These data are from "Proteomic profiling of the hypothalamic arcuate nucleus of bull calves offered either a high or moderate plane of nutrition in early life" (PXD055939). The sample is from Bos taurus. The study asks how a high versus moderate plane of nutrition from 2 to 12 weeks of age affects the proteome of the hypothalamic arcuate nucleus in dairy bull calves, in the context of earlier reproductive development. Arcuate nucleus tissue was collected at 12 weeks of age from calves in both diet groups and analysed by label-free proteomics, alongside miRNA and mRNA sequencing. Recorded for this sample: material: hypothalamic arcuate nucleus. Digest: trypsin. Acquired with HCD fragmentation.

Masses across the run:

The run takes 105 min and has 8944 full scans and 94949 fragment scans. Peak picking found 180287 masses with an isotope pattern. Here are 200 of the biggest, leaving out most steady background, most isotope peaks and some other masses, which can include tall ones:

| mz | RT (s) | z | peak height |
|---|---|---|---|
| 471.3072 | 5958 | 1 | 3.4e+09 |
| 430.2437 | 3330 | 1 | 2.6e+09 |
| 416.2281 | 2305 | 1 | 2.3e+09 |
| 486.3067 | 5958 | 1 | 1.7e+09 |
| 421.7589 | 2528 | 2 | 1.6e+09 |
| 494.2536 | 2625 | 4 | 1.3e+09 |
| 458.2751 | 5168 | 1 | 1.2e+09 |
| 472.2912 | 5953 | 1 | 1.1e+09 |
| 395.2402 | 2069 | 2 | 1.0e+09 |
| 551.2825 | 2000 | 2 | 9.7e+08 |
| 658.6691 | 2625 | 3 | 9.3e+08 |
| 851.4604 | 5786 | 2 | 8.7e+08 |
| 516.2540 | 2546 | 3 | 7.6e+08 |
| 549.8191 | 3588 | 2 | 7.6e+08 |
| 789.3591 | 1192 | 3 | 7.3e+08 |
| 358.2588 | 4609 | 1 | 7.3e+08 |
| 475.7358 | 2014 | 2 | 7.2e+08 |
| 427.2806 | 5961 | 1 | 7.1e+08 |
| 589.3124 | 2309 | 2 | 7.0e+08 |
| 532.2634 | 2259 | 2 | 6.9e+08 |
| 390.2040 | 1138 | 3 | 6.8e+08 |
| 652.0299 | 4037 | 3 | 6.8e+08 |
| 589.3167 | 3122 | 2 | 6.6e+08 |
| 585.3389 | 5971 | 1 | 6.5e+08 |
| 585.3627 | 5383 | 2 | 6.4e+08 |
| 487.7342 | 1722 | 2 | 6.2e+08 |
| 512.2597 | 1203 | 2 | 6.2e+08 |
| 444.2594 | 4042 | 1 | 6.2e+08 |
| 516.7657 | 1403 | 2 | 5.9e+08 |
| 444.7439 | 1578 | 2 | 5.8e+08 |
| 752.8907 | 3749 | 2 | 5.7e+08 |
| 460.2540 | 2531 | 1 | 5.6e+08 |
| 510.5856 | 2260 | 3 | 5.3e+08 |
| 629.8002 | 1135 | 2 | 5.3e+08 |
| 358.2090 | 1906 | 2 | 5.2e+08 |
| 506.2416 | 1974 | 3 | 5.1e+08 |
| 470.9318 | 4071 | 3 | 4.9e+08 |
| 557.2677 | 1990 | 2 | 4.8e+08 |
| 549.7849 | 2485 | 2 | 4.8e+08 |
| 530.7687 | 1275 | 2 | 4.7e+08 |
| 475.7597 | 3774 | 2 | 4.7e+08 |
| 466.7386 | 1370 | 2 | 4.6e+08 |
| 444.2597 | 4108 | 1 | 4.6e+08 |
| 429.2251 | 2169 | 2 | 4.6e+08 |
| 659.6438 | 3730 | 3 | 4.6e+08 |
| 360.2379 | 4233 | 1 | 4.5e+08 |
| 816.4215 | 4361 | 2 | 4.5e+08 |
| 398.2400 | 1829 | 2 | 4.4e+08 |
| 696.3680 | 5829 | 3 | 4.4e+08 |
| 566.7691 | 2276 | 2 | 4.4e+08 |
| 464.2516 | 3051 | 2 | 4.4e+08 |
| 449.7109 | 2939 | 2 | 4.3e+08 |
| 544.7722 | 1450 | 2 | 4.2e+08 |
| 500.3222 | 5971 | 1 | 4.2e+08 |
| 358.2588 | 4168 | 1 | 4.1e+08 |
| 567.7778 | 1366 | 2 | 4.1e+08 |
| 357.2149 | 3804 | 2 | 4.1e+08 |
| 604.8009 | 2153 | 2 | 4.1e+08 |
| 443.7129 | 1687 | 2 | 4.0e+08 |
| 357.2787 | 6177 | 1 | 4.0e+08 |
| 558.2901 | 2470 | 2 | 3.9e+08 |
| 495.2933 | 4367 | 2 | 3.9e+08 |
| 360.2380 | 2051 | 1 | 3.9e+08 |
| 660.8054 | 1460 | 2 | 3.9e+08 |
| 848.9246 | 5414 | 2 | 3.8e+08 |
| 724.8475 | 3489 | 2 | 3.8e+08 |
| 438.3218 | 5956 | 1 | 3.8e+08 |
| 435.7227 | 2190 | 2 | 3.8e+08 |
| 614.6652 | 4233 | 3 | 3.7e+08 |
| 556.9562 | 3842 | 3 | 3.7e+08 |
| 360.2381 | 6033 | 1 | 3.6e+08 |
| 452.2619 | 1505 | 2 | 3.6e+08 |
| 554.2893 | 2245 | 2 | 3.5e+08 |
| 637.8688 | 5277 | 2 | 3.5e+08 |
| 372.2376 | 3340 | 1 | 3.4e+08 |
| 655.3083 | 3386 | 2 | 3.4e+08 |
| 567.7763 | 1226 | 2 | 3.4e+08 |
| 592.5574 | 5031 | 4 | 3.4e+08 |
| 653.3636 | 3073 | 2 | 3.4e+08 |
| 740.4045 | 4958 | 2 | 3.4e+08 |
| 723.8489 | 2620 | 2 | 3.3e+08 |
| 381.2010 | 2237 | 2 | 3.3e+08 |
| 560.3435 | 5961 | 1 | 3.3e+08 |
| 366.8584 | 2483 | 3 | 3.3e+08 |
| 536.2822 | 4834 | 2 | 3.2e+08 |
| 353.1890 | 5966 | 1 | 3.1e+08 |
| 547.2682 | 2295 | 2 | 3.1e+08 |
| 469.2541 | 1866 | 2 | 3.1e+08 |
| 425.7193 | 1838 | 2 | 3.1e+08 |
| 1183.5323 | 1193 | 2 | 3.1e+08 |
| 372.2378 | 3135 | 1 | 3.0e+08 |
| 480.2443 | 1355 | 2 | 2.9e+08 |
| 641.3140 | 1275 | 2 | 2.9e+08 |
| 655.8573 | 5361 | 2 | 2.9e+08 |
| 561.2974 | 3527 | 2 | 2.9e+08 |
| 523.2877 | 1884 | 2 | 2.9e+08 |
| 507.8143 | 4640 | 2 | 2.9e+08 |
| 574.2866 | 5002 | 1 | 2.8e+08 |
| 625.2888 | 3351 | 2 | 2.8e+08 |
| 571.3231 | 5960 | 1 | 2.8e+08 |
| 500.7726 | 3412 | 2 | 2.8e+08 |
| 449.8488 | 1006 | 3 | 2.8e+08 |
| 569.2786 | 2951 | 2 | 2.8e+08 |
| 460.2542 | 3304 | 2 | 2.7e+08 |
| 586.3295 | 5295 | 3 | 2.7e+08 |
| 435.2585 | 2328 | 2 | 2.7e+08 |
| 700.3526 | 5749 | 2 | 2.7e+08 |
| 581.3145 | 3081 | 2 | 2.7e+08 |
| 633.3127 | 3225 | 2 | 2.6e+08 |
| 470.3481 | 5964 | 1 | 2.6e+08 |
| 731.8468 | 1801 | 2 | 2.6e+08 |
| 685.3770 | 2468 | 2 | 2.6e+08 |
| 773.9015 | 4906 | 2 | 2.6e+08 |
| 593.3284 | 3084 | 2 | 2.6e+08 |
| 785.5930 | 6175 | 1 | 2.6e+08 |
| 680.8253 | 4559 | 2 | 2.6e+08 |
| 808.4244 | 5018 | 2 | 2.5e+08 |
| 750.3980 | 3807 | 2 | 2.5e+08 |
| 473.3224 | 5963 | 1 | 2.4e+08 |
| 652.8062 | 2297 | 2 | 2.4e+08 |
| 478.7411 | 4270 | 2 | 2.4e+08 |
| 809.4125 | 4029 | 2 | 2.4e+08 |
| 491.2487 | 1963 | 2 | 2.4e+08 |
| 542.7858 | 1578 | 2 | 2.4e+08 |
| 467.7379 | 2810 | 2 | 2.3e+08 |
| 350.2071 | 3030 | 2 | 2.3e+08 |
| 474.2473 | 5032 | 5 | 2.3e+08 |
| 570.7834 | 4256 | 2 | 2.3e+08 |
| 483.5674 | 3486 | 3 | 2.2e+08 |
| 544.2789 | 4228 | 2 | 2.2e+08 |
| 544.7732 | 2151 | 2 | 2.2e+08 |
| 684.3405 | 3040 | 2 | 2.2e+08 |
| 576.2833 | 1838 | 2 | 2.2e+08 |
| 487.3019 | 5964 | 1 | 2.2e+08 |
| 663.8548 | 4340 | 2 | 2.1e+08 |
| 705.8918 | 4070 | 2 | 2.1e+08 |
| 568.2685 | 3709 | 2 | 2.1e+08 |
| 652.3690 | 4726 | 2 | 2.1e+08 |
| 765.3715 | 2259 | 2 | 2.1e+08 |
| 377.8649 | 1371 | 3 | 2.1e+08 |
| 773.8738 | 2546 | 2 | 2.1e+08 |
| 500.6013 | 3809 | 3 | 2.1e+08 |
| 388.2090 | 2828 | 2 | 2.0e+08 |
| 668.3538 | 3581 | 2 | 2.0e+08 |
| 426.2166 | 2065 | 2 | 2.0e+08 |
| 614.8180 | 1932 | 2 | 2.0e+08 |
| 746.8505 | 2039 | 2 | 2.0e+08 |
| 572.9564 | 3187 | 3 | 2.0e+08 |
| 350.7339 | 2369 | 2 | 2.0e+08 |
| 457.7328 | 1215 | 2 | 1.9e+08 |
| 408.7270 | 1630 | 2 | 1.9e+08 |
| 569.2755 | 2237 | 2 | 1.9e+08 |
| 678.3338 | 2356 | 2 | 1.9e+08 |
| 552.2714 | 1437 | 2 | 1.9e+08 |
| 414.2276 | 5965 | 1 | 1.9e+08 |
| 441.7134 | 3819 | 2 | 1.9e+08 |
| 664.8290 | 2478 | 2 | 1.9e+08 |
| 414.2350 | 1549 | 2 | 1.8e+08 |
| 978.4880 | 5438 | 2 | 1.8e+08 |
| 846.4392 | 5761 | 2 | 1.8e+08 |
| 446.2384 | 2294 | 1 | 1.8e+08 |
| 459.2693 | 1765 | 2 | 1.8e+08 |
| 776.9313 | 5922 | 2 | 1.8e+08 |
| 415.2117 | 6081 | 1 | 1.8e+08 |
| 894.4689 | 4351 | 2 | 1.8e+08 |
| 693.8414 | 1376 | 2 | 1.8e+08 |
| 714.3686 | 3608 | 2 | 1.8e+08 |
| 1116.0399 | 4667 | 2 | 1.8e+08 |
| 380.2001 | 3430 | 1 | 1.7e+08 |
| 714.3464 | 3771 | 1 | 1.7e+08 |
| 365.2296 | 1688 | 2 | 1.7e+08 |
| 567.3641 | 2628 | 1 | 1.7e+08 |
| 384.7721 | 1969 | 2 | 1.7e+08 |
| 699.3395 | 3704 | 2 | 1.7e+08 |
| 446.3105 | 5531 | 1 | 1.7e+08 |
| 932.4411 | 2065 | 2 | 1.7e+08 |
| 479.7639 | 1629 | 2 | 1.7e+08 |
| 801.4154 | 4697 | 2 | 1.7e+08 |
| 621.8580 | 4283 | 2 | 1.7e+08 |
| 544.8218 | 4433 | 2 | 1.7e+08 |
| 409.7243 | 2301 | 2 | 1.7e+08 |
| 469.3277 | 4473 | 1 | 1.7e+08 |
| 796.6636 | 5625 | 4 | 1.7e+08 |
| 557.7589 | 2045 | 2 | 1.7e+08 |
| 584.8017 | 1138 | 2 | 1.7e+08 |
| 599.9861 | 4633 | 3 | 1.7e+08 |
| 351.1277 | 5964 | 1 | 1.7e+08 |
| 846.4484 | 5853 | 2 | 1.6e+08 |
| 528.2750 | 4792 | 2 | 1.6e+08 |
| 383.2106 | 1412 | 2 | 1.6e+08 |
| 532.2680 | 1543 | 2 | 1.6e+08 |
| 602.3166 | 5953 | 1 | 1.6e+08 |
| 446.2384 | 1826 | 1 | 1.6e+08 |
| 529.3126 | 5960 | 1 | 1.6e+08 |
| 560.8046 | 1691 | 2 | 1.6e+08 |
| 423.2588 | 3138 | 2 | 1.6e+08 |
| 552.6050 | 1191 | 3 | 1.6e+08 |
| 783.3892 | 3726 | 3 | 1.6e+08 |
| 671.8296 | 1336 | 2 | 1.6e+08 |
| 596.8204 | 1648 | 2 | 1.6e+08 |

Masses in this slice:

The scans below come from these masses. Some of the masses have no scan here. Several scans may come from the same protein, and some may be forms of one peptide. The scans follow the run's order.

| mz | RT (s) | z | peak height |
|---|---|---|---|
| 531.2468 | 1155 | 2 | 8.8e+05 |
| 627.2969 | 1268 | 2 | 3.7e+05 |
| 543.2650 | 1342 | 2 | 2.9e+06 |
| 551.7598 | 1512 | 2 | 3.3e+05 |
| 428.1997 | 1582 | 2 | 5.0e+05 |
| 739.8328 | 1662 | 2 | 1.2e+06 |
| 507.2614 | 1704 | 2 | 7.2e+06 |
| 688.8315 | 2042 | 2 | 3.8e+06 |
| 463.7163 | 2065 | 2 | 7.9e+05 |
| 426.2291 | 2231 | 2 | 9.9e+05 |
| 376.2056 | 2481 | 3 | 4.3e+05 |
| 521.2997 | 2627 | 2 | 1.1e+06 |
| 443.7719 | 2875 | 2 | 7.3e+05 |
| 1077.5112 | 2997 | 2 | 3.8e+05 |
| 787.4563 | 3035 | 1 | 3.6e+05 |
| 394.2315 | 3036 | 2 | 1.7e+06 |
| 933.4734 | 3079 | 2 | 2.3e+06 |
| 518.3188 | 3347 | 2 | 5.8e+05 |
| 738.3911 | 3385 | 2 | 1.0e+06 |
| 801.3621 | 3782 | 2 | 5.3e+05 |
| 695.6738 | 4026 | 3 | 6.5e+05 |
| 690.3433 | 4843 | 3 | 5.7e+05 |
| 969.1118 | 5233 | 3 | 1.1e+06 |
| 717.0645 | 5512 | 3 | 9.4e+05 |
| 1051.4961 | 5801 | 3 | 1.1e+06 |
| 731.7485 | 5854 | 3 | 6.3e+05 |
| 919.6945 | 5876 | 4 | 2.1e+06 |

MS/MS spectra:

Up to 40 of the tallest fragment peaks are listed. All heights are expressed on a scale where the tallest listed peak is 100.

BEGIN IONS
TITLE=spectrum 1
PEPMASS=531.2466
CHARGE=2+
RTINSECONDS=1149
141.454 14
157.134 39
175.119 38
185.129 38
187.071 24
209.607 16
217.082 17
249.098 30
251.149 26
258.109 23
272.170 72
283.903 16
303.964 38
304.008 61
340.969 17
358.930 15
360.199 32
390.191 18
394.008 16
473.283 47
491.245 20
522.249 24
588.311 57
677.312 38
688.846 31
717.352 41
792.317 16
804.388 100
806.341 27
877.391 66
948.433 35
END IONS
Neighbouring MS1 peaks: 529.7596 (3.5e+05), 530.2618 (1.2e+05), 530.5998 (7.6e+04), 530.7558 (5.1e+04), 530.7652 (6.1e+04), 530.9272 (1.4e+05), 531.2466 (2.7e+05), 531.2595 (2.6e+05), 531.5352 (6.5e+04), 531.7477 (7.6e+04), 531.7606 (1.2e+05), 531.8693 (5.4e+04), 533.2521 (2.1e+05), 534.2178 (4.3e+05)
Sequence: AGESEDLANR
Estimated probability: 0.99
From: Golgin A2 (GOLGA2, A0A3Q1LTM9)
What each peak is: 175.119 -> y1 | 258.109 -> b3 | 360.199 -> y3 | 473.283 -> y4 | 588.311 -> y5 | 717.352 -> y6 | 804.388 -> y7
Probably mixed in: LAAEDATNEK (2+), giving 185.129 -> b2 | 491.245 -> y4 | 677.312 -> y6 | 877.391 -> y8 | 948.433 -> y9

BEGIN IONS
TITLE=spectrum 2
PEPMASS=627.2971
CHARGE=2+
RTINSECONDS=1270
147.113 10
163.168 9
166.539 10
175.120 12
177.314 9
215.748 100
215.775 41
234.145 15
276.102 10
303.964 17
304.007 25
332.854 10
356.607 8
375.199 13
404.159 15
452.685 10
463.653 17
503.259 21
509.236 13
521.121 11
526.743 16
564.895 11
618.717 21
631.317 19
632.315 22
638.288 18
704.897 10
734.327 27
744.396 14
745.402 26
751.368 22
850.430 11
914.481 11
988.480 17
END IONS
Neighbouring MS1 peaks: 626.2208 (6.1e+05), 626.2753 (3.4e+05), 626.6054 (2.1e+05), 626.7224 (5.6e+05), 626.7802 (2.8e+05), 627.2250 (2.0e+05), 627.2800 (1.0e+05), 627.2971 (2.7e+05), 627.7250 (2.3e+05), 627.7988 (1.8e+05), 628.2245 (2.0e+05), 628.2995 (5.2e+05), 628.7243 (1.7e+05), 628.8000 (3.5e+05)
Sequence: M[Oxidation]QQVLEQM[Oxidation]SK
Estimated probability: 0.99
From: Golgin A2 (GOLGA2, A0A3Q1LTM9)
What each peak is: 147.113 -> y1 | 234.145 -> y2 | 276.102 -> b2 | 404.159 -> b3 | 509.236 -> y4 | 638.288 -> y5 | 734.327 -> y6-NH3 | 751.368 -> y6 | 850.430 -> y7
Probably mixed in: AEC[Carbamidomethyl]M[Oxidation]LQQAER (2+), giving 175.120 -> y1 | 375.199 -> y3 | 503.259 -> y4 | 631.317 -> y5 | 744.396 -> y6

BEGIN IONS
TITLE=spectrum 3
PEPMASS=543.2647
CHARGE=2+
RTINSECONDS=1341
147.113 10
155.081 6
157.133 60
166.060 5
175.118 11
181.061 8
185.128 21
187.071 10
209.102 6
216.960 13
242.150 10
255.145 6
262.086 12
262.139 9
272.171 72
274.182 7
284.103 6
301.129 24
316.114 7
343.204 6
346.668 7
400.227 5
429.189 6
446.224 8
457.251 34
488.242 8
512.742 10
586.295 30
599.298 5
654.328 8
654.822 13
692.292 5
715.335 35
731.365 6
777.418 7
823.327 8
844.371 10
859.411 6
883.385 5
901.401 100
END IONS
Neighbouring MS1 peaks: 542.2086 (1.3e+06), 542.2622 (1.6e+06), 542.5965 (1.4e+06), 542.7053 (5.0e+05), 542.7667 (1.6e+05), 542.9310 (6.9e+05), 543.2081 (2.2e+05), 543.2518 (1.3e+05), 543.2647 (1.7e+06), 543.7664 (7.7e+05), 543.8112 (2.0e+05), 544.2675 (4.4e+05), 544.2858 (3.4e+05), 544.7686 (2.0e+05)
Sequence: ALGEEEGGAPR
Estimated probability: 0.99
From: Zinc finger protein 428 (ZNF428, E1BJ55)
What each peak is: 157.133 -> a2 | 175.118 -> y1 | 185.128 -> b2 | 187.071 -> int. GE | 242.150 -> b3 | 255.145 -> y2-NH3 | 272.171 -> y2 | 316.114 -> int. GEE | 343.204 -> y3 | 400.227 -> y4 | 457.251 -> y5 | 586.295 -> y6 | 715.335 -> y7 | 844.371 -> y8 | 883.385 -> y9-H2O | 901.401 -> y9

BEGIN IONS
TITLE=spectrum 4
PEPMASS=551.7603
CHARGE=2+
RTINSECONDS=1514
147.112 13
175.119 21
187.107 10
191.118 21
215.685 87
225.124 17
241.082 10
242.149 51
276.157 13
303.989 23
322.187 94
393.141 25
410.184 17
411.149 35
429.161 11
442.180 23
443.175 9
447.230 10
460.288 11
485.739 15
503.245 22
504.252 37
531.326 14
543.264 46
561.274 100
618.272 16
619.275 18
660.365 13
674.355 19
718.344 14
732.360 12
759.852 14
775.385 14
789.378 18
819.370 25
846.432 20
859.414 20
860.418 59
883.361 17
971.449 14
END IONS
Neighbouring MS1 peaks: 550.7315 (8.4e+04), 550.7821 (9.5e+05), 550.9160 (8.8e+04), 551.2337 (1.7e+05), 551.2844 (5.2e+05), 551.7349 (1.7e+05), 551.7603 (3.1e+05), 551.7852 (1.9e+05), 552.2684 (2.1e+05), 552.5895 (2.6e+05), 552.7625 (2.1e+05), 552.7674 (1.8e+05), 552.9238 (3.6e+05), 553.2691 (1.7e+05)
Sequence: [Gln->pyro-Glu]-QESTLGGGTNR
Estimated probability: 0.99
From: Collagen alpha-1(XIV) chain (COL14A1, E1BA17)
What each peak is: 175.119 -> y1 | 241.082 -> b2 | 411.149 -> b4-H2O | 429.161 -> b4 | 447.230 -> y4 | 504.252 -> y5 | 543.264 -> y6-H2O | 561.274 -> y6 | 674.355 -> y7

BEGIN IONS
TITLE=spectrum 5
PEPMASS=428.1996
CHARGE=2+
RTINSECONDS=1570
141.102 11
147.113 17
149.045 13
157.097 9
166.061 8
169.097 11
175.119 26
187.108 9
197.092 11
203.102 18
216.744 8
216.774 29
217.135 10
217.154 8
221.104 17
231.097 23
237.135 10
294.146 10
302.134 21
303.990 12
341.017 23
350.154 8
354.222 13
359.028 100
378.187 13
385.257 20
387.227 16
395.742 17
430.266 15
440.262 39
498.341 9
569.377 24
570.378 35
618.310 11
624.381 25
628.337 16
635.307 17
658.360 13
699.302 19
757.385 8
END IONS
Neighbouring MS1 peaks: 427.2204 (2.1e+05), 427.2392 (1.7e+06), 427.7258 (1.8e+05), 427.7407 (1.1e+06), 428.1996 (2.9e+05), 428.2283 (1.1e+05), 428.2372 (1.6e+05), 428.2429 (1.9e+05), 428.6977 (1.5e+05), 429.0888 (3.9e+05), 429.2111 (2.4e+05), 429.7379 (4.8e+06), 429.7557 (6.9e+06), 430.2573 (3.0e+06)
Sequence: GVFEEM[Oxidation]K
Estimated probability: 0.90
From: ADAM metallopeptidase domain 23 (ADAM23, A4FUX7)
What each peak is: 147.113 -> y1 | 157.097 -> b2 | 294.146 -> y2 | 350.154 -> y5(2+) | 635.307 -> y5-CH4SO | 699.302 -> y5

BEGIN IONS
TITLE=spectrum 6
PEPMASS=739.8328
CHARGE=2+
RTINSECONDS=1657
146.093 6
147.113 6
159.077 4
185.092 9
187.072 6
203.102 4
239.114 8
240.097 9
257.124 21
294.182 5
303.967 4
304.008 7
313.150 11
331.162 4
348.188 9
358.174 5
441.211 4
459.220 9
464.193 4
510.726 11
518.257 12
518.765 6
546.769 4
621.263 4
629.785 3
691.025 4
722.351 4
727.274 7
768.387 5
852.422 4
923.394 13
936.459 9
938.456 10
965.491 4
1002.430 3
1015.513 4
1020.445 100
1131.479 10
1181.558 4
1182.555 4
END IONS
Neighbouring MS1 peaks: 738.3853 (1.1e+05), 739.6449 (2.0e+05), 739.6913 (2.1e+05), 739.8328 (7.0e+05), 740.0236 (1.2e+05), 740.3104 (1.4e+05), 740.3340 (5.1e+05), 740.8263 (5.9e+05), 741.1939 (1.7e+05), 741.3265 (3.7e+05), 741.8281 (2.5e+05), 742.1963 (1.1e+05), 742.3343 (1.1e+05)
Sequence: TTQQPPEQC[Carbamidomethyl]DFK
Estimated probability: 0.99
From: Cathelicidin-1 (CATHL1, P22226)
What each peak is: 147.113 -> y1 | 185.092 -> b2-H2O | 203.102 -> b2 | 257.124 -> int. QQ | 294.182 -> y2 | 313.150 -> b3-H2O | 331.162 -> b3 | 358.174 -> int. TQQ | 441.211 -> b4-H2O | 459.220 -> b4 | 510.726 -> y8(2+) | 629.785 -> y10-H2O(2+) | 727.274 -> int. PPEQC[Carbamidomethyl]D | 923.394 -> y7 | 1002.430 -> y8-H2O | 1020.445 -> y8 | 1131.479 -> y9-NH3

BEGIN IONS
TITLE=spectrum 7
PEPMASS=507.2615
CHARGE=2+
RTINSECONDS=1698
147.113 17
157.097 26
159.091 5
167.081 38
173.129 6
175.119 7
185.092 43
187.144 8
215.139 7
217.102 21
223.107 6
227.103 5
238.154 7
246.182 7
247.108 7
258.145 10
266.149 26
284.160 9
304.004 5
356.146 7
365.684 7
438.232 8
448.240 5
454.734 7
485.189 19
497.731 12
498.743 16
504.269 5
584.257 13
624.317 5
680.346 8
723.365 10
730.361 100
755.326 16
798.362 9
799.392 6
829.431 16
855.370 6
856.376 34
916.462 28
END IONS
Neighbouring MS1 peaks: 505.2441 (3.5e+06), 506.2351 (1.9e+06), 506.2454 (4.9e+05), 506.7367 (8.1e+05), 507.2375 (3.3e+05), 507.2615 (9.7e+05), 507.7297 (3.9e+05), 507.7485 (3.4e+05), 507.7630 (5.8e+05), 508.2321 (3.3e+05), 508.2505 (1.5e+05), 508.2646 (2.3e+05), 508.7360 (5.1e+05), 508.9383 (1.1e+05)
Sequence: PSVPEEEVK
Estimated probability: 0.99
From: Collagen alpha-1(XIV) chain (COL14A1, E1BA17)
What each peak is: 147.113 -> y1 | 157.097 -> a2 | 167.081 -> b2-H2O | 185.092 -> b2 | 227.103 -> int. PE | 246.182 -> y2 | 266.149 -> b3-H2O | 284.160 -> b3 | 356.146 -> int. PEE | 365.684 -> y6(2+) | 485.189 -> int. PEEE | 498.743 -> p-NH3(2+) | 504.269 -> y4 | 584.257 -> int. PEEEV | 730.361 -> y6 | 829.431 -> y7 | 916.462 -> y8

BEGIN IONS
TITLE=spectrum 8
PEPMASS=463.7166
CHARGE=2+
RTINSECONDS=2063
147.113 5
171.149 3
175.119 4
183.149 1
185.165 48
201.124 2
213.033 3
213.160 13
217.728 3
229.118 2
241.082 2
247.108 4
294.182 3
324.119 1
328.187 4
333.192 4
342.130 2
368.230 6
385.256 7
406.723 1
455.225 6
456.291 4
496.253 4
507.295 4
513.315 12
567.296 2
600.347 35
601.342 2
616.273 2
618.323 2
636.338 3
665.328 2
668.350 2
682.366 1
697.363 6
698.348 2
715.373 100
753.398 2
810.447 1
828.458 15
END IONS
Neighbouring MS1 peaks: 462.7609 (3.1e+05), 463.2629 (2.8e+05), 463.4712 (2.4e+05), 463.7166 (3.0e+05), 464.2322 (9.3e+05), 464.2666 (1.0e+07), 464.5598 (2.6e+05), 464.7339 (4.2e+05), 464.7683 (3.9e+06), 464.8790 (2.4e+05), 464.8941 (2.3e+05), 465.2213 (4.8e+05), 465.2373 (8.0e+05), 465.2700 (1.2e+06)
Sequence: EETAYWK
Estimated probability: 0.90
From: Nuclear distribution protein nudE-like 1 (NDEL1, G3N184)
What each peak is: 147.113 -> y1 | 241.082 -> b2-H2O | 333.192 -> y2 | 342.130 -> b3-H2O | 496.253 -> y3 | 567.296 -> y4 | 668.350 -> y5
Probably mixed in: VLDSGAPIR (2+), giving 175.119 -> y1 | 213.160 -> b2 | 328.187 -> b3 | 385.256 -> y3 | 456.291 -> y4 | 513.315 -> y5 | 600.347 -> y6 | 715.373 -> y7 | 828.458 -> y8

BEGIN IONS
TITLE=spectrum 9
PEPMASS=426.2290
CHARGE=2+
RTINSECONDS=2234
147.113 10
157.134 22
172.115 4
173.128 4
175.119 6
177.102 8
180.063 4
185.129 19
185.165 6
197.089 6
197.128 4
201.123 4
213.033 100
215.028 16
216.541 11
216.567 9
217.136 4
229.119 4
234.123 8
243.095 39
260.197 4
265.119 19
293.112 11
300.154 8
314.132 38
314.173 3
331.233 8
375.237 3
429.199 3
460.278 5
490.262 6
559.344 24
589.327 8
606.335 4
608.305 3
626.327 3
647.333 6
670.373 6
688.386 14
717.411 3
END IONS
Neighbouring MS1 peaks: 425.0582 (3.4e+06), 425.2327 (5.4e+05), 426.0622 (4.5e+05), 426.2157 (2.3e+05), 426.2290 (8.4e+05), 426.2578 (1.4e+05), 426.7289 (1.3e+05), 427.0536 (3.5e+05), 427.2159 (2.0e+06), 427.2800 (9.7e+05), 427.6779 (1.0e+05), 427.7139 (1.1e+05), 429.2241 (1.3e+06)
Sequence: YEVEALK
Estimated probability: 0.99
From: Nuclear distribution protein nudE-like 1 (NDEL1, G3N184)
What each peak is: 147.113 -> y1 | 260.197 -> y2 | 265.119 -> a2 | 293.112 -> b2 | 300.154 -> int. VEA | 314.173 -> int. EAL | 331.233 -> y3 | 429.199 -> int. EVEA | 460.278 -> y4 | 559.344 -> y5 | 670.373 -> y6-H2O | 688.386 -> y6

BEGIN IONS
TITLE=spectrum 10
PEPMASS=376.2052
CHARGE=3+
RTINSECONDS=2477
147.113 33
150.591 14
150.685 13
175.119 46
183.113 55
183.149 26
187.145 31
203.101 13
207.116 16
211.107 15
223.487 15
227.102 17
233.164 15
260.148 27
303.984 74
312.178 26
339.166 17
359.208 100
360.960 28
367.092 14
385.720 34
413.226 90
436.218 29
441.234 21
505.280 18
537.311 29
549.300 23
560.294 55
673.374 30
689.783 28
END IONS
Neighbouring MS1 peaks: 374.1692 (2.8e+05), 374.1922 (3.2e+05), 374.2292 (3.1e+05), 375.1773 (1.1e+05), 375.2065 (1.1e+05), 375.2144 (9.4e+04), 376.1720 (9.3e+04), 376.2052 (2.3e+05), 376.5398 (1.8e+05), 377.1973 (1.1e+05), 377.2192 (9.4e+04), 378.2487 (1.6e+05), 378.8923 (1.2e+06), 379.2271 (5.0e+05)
Sequence: QVEPLFTHR
Estimated probability: 0.99
From: WD repeat domain 73 (WDR73, A0AAA9TA72)
What each peak is: 175.119 -> y1 | 207.116 -> y3(2+) | 211.107 -> b2-NH3 | 227.102 -> int. EP | 312.178 -> y2 | 339.166 -> b3-H2O | 385.720 -> y6(2+) | 413.226 -> y3 | 436.218 -> b4-H2O | 441.234 -> y7-H2O(2+) | 549.300 -> b5-H2O | 560.294 -> y4 | 673.374 -> y5

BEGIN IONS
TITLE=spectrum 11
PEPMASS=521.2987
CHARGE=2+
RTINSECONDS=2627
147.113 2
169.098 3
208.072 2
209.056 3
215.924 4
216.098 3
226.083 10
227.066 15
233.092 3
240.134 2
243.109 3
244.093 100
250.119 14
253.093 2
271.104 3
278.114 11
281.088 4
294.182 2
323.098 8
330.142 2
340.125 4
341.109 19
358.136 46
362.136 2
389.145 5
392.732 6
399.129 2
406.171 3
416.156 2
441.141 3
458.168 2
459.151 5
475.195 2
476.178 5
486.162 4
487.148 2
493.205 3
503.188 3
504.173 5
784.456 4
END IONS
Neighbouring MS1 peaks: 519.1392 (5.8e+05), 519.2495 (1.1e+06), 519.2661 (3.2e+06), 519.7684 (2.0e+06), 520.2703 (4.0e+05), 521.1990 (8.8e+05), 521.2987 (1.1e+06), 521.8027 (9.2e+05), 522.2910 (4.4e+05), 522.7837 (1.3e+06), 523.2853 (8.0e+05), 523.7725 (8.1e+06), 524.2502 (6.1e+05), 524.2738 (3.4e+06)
Sequence: VSAPEVGAAIK
Estimated probability: 0.60
From: Telomeric repeat-binding factor 2-interacting protein 1 (TERF2IP, Q0VCT3), if the peptide is right
What each peak is: 147.113 -> y1 | 169.098 -> b2-H2O | 240.134 -> b3-H2O | 392.732 -> y8(2+) | 784.456 -> y8

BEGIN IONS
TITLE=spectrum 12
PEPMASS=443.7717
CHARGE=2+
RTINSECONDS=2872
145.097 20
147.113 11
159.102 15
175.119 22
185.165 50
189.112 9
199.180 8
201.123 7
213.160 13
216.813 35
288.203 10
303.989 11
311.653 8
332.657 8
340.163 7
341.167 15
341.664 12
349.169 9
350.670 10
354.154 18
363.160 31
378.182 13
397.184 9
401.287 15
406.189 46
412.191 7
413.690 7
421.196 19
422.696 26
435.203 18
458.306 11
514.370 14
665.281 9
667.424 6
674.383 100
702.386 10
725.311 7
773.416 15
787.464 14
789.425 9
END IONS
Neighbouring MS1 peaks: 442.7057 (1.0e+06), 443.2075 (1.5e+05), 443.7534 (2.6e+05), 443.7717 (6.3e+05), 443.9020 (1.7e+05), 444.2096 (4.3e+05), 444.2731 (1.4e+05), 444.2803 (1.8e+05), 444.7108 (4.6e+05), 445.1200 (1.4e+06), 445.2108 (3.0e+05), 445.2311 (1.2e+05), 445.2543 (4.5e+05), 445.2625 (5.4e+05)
Sequence: VLSELAVR
Estimated probability: 0.95
From: Chromosome X CXorf38 homolog (CXHXorf38, G3X6Y2)
What each peak is: 175.119 -> y1 | 185.165 -> a2 | 213.160 -> b2 | 458.306 -> y4 | 674.383 -> y6 | 787.464 -> y7

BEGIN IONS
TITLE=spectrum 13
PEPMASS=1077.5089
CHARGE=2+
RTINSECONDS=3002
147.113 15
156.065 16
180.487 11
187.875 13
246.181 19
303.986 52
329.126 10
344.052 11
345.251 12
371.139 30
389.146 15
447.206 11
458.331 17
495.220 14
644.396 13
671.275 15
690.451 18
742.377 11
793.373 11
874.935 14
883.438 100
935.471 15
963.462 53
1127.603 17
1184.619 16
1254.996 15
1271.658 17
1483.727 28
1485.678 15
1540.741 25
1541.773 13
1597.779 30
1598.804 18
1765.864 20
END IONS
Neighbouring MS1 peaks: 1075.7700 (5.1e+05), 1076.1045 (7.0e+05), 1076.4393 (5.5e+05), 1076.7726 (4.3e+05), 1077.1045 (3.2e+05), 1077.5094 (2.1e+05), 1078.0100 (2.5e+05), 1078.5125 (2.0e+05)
Sequence: EVC[Carbamidomethyl]PAGGPDSGPNSGGAGELVVK
Estimated probability: 0.99
From: Retinol dehydrogenase 14 (RDH14, Q17QW3)
What each peak is: 147.113 -> y1 | 246.181 -> y2 | 329.126 -> int. C[Carbamidomethyl]PA | 345.251 -> y3 | 371.139 -> b3-H2O | 389.146 -> b3 | 458.331 -> y4 | 495.220 -> int. PAGGPD | 644.396 -> y6 | 671.275 -> b7 | 742.377 -> y16(2+) | 874.935 -> y20-NH3(2+) | 883.438 -> y20(2+) | 963.462 -> y21(2+) | 1127.603 -> y12 | 1184.619 -> y13 | 1271.658 -> y14 | 1483.727 -> y16 | 1540.741 -> y17 | 1597.779 -> y18 | 1765.864 -> y20

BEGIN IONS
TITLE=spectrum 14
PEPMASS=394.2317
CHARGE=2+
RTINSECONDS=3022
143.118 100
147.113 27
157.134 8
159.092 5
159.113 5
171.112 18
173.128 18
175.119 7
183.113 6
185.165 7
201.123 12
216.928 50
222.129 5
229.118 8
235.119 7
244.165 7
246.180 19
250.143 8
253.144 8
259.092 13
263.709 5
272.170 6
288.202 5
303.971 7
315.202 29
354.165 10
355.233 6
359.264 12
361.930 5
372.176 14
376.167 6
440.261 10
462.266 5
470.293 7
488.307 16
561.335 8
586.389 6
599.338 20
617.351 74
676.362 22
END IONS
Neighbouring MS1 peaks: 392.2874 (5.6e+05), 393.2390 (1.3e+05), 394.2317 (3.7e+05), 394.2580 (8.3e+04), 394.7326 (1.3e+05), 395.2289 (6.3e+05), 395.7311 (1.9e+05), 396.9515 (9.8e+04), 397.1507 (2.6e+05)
Sequence: GLEELVK
Estimated probability: 0.85
From: Filamin B (FLNB, E1BKX7)
What each peak is: 143.118 -> a2 | 147.113 -> y1 | 171.112 -> b2 | 246.180 -> y2 | 259.092 -> int. EE | 354.165 -> int. LEE-H2O | 359.264 -> y3 | 372.176 -> int. LEE | 470.293 -> y4-H2O | 488.307 -> y4 | 599.338 -> y5-H2O | 617.351 -> y5

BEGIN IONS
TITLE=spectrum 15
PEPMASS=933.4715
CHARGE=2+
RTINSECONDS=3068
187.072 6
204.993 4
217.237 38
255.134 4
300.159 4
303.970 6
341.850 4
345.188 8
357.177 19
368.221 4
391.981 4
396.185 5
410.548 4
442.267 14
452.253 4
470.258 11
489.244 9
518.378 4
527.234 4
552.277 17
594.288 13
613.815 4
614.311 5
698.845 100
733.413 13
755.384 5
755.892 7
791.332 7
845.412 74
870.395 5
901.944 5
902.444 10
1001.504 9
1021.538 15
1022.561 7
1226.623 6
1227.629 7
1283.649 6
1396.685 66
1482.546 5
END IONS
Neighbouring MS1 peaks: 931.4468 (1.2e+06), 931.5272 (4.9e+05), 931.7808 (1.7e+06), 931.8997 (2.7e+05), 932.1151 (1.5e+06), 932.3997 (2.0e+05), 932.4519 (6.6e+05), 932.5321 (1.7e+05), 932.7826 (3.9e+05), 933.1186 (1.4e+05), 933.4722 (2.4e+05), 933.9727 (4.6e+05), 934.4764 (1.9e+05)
Sequence: GEIGLP[Oxidation]GPQGVP[Oxidation]GSVGSP[Oxidation]GR
Estimated probability: 0.75
From: Collagen alpha-1(XIV) chain (COL14A1, E1BA17), if the peptide is right
What each peak is: 187.072 -> b2 | 300.159 -> b3 | 345.188 -> y3 | 357.177 -> b4 | 442.267 -> a5 | 452.253 -> b5-H2O | 470.258 -> b5 | 489.244 -> y5 | 552.277 -> int. P[Oxidation]GPQGV | 613.815 -> y13(2+) | 614.311 -> y13(2+) 13C | 698.845 -> y15(2+) | 755.384 -> y16(2+) | 755.892 -> y16(2+) 13C | 845.412 -> y9 | 1001.504 -> y11 | 1021.538 -> b11 | 1226.623 -> y13 | 1227.629 -> y13 13C | 1283.649 -> y14 | 1396.685 -> y15

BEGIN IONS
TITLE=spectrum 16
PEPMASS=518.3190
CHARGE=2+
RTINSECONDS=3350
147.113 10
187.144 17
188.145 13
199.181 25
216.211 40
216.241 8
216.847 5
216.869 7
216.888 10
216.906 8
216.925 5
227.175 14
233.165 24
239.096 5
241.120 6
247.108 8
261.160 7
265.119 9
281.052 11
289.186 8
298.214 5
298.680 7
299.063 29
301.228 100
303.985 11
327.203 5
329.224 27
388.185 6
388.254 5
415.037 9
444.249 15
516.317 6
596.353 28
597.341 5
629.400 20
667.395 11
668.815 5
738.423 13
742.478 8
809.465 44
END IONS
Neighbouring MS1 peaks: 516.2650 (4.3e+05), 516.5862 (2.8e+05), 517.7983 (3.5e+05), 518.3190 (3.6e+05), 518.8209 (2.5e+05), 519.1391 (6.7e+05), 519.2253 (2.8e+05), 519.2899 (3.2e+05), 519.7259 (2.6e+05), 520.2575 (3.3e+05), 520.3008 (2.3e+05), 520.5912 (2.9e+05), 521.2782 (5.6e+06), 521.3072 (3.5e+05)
Sequence: LLAAAPGLGPR
Estimated probability: 0.90
From: Chromosome X CXorf38 homolog (CXHXorf38, G3X6Y2)
What each peak is: 199.181 -> a2 | 227.175 -> b2 | 298.214 -> b3 | 298.680 -> y6(2+) | 327.203 -> int. LAAA | 596.353 -> y6 | 667.395 -> y7 | 738.423 -> y8 | 809.465 -> y9

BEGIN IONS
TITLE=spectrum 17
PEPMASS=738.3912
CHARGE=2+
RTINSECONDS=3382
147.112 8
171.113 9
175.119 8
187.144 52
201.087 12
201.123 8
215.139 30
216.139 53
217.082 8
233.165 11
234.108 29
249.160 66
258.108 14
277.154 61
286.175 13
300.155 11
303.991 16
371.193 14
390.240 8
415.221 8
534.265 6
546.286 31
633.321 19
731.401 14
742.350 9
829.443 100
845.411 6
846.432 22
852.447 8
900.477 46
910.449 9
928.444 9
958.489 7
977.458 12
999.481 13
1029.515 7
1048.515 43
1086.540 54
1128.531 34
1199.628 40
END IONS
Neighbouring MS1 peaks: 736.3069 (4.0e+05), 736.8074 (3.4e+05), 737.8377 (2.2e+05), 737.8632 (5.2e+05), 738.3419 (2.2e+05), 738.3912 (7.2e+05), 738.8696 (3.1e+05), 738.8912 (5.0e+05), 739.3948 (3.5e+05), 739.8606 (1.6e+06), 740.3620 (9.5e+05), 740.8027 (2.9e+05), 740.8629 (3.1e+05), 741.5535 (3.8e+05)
Sequence: YLLGEAPVSPSSQK
Estimated probability: 0.99
From: Telomeric repeat-binding factor 2-interacting protein 1 (TERF2IP, Q0VCT3)
What each peak is: 147.112 -> y1 | 171.113 -> int. LG | 201.087 -> int. EA | 249.160 -> a2 | 258.108 -> int. GEA | 277.154 -> b2 | 300.155 -> int. LGE | 371.193 -> int. LGEA | 390.240 -> b3 | 415.221 -> y8(2+) | 546.286 -> y5 | 633.321 -> y6 | 829.443 -> y8 | 900.477 -> y9 | 1029.515 -> y10 | 1086.540 -> y11 | 1199.628 -> y12

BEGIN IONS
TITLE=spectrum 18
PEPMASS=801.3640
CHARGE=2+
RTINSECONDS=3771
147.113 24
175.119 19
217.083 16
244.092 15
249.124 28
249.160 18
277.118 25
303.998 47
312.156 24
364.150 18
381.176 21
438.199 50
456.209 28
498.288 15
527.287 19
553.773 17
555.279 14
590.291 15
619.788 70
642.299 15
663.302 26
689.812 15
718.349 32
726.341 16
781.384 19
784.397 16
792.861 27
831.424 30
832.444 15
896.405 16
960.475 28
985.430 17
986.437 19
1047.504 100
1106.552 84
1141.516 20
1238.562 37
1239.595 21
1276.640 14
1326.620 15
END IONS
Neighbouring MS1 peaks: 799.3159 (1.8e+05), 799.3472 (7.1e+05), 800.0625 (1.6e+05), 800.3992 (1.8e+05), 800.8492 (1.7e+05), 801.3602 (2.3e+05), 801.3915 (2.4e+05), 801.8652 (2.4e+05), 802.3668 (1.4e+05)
Sequence: FESPGVMQFSSEEK
Estimated probability: 0.90
From: 2-oxoglutarate dehydrogenase-like, mitochondrial (OGDHL, A0A3Q1MWU4)
What each peak is: 147.113 -> y1 | 249.124 -> a2 | 277.118 -> b2 | 364.150 -> b3 | 619.788 -> y11(2+) | 663.302 -> y12(2+) | 726.341 -> y6 | 985.430 -> y8 | 986.437 -> y8 13C | 1141.516 -> y10 | 1238.562 -> y11

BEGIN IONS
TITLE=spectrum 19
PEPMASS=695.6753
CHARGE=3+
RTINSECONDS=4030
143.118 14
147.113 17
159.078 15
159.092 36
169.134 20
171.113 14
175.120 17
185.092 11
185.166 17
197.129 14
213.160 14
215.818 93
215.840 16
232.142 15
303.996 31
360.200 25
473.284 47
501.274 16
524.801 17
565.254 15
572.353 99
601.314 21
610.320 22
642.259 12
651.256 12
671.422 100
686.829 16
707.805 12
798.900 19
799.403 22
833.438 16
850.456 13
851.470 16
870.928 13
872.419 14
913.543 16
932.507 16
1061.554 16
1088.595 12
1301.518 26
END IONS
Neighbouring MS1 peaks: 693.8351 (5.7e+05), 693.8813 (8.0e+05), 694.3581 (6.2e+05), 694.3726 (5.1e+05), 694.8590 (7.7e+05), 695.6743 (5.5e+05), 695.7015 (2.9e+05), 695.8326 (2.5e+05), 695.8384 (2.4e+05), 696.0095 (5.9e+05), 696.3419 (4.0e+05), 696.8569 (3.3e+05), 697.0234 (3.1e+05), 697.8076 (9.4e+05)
Sequence: GTWESHPETM[Oxidation]ELVVLQGR
Estimated probability: 0.99
From: Guanine nucleotide-binding protein-like 1 (GNL1, A0A3Q1MEA6)
What each peak is: 159.078 -> b2 | 159.092 -> W immonium | 175.120 -> y1 | 185.166 -> int. LV-CO | 213.160 -> int. LV | 232.142 -> y2 | 360.200 -> y3 | 473.284 -> y4 | 572.353 -> y5 | 642.259 -> b11-H2O(2+) | 651.256 -> b11(2+) | 671.422 -> y6 | 707.805 -> b12(2+) | 870.928 -> y15(2+) | 913.543 -> y8 | 1301.518 -> b11

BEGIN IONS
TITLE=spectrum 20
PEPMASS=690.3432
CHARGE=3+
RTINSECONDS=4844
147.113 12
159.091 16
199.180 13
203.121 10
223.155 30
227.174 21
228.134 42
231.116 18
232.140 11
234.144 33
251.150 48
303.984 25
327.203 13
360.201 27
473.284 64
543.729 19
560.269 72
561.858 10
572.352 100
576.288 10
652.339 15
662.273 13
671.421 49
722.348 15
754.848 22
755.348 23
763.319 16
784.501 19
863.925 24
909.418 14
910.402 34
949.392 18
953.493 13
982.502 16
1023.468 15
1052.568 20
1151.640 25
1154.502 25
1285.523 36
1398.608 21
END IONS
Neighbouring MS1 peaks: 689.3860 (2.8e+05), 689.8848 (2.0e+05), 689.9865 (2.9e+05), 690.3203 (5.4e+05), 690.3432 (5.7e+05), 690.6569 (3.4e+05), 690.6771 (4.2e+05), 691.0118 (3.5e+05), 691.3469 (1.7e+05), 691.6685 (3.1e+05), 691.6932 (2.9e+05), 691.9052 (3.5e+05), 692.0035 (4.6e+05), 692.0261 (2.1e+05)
Relative to scan 19, this peptide measures about 16.00 Da lighter. The peaks in common include scan 19's y2, y3, y4, y5 and y6. Shifted by that mass: scan 19's b11 to 1285.523.
Sequence: GTWESHPETMELVVLQGR
Estimated probability: 0.90
From: Guanine nucleotide-binding protein-like 1 (GNL1, A0A3Q1MEA6)
What each peak is: 159.091 -> W immonium | 232.140 -> y2 | 360.201 -> y3 | 473.284 -> y4 | 572.352 -> y5 | 671.421 -> y6 | 784.501 -> y7 | 1285.523 -> b11 | 1398.608 -> b12

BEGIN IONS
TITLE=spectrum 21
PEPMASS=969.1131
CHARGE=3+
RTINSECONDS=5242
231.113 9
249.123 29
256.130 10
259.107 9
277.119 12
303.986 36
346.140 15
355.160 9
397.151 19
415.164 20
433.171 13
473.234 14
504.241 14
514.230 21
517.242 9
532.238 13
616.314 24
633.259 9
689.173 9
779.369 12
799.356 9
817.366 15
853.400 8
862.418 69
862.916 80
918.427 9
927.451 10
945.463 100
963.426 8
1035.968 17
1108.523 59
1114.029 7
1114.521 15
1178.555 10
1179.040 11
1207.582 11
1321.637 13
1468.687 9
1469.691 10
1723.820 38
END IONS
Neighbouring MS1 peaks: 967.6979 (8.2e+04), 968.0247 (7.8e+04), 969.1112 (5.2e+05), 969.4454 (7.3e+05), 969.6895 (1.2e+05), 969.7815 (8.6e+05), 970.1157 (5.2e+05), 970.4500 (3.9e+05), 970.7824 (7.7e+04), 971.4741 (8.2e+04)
Sequence: EFSSVEGVSMEPGTFNVYPC[Carbamidomethyl]YQLHK
Estimated probability: 0.90
From: Collagen alpha-1(XIV) chain (COL14A1, E1BA17)
What each peak is: 249.123 -> a2 | 256.130 -> int. PGT | 259.107 -> b2-H2O | 277.119 -> b2 | 346.140 -> b3-H2O | 415.164 -> int. MEPG | 433.171 -> b4-H2O | 473.234 -> y7(2+) | 517.242 -> int. PGTFN | 532.238 -> b5-H2O | 799.356 -> int. PC[Carbamidomethyl]YQLH | 817.366 -> b8-H2O | 853.400 -> y14-H2O(2+) | 862.418 -> y14(2+) | 862.916 -> y14(2+) 13C | 918.427 -> y15-NH3(2+) | 945.463 -> y7 | 963.426 -> p-NH3(3+) | 1035.968 -> y17(2+) | 1108.523 -> y8 | 1114.029 -> y19(2+) | 1114.521 -> y19(2+) 13C | 1178.555 -> y20(2+) | 1207.582 -> y9 | 1321.637 -> y10 | 1468.687 -> y11 | 1469.691 -> y11 13C | 1723.820 -> y14

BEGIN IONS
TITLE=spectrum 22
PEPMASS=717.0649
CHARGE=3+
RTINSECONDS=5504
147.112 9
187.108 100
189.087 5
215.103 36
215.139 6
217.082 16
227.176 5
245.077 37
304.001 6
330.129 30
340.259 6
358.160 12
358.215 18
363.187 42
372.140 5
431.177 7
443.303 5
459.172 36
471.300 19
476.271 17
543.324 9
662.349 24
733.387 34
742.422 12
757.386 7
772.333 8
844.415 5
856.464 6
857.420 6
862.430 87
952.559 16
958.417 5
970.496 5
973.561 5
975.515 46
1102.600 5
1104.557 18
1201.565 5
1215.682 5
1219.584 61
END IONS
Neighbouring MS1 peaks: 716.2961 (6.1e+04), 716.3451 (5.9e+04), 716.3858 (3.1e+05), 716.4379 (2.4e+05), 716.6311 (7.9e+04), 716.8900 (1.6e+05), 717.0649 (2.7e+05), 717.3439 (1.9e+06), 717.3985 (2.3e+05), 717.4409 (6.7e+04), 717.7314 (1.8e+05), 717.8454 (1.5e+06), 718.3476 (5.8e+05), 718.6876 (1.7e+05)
Sequence: TYHELLVNLNPIAQPLASR
Estimated probability: 0.90
From: H/ACA ribonucleoprotein complex subunit 2 (NHP2, Q5E950)
What each peak is: 543.324 -> y5 | 742.422 -> y7 | 757.386 -> b6 | 856.464 -> b7 | 952.559 -> y9 | 970.496 -> b8
Probably mixed in: DVDEIEAWISEK (2+), giving 147.112 -> y1 | 215.103 -> b2 | 330.129 -> b3 | 363.187 -> y3 | 459.172 -> b4 | 476.271 -> y4 | 662.349 -> y5 | 733.387 -> y6 | 772.333 -> b7 | 862.430 -> y7 | 958.417 -> b8 | 975.515 -> y8 | 1104.557 -> y9 | 1219.584 -> y10

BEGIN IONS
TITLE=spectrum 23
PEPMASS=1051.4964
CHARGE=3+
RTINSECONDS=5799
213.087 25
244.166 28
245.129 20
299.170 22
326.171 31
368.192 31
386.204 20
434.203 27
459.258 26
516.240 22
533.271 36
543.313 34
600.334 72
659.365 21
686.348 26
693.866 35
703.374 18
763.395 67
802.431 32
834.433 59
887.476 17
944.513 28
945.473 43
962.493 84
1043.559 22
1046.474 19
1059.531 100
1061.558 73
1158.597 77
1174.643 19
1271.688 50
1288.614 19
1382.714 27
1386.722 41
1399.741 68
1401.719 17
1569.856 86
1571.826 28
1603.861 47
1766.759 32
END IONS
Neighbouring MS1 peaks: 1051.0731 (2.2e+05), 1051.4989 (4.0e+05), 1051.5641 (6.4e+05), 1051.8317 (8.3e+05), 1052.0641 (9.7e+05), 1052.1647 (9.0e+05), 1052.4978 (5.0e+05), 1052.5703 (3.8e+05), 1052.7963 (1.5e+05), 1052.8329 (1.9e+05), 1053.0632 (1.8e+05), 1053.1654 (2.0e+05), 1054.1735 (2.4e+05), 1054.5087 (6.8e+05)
Sequence: DSPFMAYIHPASGDYNPDLVQAYGPGLEK
Estimated probability: 0.90
From: Filamin B (FLNB, E1BKX7)
What each peak is: 213.087 -> int. PD | 245.129 -> int. PF | 299.170 -> int. VQA | 326.171 -> int. PDL | 543.313 -> y5 | 600.334 -> y6 | 693.866 -> y13(2+) | 763.395 -> y7 | 834.433 -> y8 | 945.473 -> y9-NH3 | 962.493 -> y9 | 1043.559 -> y10-H2O | 1061.558 -> y10 | 1174.643 -> y11 | 1386.722 -> y13 | 1766.759 -> b16
Probably mixed in: FTANVGIQIVGDDLTVTNPK (2+), giving 244.166 -> y2 | 434.203 -> b4 | 459.258 -> y4 | 533.271 -> b5 | 703.374 -> b7 | 887.476 -> y8 | 944.513 -> b9 | 1059.531 -> y10 | 1158.597 -> y11 | 1271.688 -> y12 | 1399.741 -> y13

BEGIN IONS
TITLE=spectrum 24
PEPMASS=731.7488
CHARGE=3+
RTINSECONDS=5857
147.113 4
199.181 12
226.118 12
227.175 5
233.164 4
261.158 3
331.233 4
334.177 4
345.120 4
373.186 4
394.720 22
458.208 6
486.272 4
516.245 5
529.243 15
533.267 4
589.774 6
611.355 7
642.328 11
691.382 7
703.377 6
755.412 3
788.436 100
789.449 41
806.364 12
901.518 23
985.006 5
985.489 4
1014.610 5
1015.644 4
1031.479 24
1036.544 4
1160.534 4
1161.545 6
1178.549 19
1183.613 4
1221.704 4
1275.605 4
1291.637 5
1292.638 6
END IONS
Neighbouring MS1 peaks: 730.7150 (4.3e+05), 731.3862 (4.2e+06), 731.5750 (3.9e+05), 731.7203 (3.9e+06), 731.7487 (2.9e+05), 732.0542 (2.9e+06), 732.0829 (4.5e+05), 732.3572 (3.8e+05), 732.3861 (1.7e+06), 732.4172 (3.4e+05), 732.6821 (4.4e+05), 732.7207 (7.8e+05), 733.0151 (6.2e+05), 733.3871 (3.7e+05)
Sequence: LLTSGIVVQVFPLHDNEALK
Estimated probability: 0.90
From: Anoctamin (ANO10, A0AAA9SX05)
What each peak is: 147.113 -> y1 | 199.181 -> a2 | 227.175 -> b2 | 331.233 -> y3 | 755.412 -> y13(2+) | 1036.544 -> y9 | 1183.613 -> y10

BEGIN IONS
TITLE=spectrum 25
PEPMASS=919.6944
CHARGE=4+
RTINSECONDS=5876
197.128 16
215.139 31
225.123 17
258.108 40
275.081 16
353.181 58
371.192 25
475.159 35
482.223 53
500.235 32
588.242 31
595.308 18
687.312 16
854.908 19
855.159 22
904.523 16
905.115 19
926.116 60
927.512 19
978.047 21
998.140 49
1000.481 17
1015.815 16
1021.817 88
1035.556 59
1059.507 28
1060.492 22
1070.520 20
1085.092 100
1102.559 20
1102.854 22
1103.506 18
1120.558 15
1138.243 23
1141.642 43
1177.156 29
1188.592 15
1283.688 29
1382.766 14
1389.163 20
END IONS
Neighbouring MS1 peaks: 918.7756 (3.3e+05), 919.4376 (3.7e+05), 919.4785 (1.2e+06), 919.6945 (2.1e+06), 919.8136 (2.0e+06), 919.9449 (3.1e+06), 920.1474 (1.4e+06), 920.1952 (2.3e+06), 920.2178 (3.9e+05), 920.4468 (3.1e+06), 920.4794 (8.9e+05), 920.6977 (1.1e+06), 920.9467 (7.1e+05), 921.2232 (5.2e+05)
Sequence: ELQEIASEPDSTHVYNVAEFDLM[Oxidation]HTVVESLTR
Estimated probability: 0.90
From: Collagen alpha-1(XIV) chain (COL14A1, E1BA17)
What each peak is: 215.139 -> a2 | 225.123 -> b2-H2O | 258.108 -> int. QE | 353.181 -> b3-H2O | 371.192 -> b3 | 482.223 -> b4-H2O | 500.235 -> b4 | 595.308 -> b5-H2O | 926.116 -> y24(3+) | 998.140 -> y26(3+) | 1021.817 -> y27(3+) | 1059.507 -> y28(3+) | 1070.520 -> y18(2+) | 1188.592 -> y10 | 1283.688 -> y11-H2O
Probably mixed in: GGC[Carbamidomethyl]EAIVDTGTSLIVGPVEEVRELQK (3+), giving 275.081 -> b3 | 475.159 -> b5 | 588.242 -> b6 | 687.312 -> b7 | 1382.766 -> y12

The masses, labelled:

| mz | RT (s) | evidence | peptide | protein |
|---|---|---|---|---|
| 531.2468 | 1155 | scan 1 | AGESEDLANR | GOLGA2 |
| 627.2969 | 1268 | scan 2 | M[Oxidation]QQVLEQM[Oxidation]SK | GOLGA2 |
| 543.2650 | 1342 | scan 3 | ALGEEEGGAPR | ZNF428 |
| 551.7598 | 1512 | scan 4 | [Gln->pyro-Glu]-QESTLGGGTNR | COL14A1 |
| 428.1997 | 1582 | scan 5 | GVFEEM[Oxidation]K | ADAM23 |
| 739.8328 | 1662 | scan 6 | TTQQPPEQC[Carbamidomethyl]DFK | CATHL1 |
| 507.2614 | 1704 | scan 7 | PSVPEEEVK | COL14A1 |
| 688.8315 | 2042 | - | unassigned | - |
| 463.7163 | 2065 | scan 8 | EETAYWK | NDEL1 |
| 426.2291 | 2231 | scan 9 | YEVEALK | NDEL1 |
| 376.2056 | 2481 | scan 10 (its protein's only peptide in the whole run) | QVEPLFTHR | WDR73 (rests on one peptide) |
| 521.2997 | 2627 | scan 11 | VSAPEVGAAIK (uncertain) | TERF2IP, if the peptide is right |
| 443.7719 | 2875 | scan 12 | VLSELAVR | CXHXorf38 |
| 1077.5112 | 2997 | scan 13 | EVC[Carbamidomethyl]PAGGPDSGPNSGGAGELVVK | RDH14 |
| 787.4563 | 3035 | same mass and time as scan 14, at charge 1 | GLEELVK | FLNB |
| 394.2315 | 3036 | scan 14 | GLEELVK | FLNB |
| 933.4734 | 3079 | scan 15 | GEIGLP[Oxidation]GPQGVP[Oxidation]GSVGSP[Oxidation]GR (uncertain) | COL14A1, if the peptide is right |
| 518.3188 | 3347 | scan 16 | LLAAAPGLGPR | CXHXorf38 |
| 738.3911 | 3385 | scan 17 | YLLGEAPVSPSSQK | TERF2IP |
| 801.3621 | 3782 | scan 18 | FESPGVMQFSSEEK | OGDHL |
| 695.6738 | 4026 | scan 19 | GTWESHPETM[Oxidation]ELVVLQGR | GNL1 |
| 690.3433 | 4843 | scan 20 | GTWESHPETMELVVLQGR | GNL1 |
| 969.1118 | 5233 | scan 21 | EFSSVEGVSMEPGTFNVYPC[Carbamidomethyl]YQLHK | COL14A1 |
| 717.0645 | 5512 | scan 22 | TYHELLVNLNPIAQPLASR | NHP2 |
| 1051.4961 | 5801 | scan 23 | DSPFMAYIHPASGDYNPDLVQAYGPGLEK | FLNB |
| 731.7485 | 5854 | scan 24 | LLTSGIVVQVFPLHDNEALK | ANO10 |
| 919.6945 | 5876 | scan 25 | ELQEIASEPDSTHVYNVAEFDLM[Oxidation]HTVVESLTR | COL14A1 |

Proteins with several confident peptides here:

- Scans 1 and 2: 2 peptides of Golgin A2 (GOLGA2, A0A3Q1LTM9). These scans cover residues 282-291 and 444-453 of its 1032 residues.
- Scans 4, 7, 21 and 25: 4 peptides of Collagen alpha-1(XIV) chain (COL14A1, E1BA17). These scans cover residues 148-156, 309-340, 970-980 and 1251-1275 of its 1789 residues. Scan 15 may belong here too.
- Scans 8 and 9: 2 peptides of Nuclear distribution protein nudE-like 1 (NDEL1, G3N184). These scans cover residues 14-20 and 74-80 of its 328 residues.
- Scans 12 and 16: 2 peptides of Chromosome X CXorf38 homolog (CXHXorf38, G3X6Y2). These scans cover residues 2-9 and 47-57 of its 309 residues.
- Scans 14 and 23: 2 peptides of Filamin B (FLNB, E1BKX7). These scans cover residues 496-502 and 629-657 of its 2633 residues.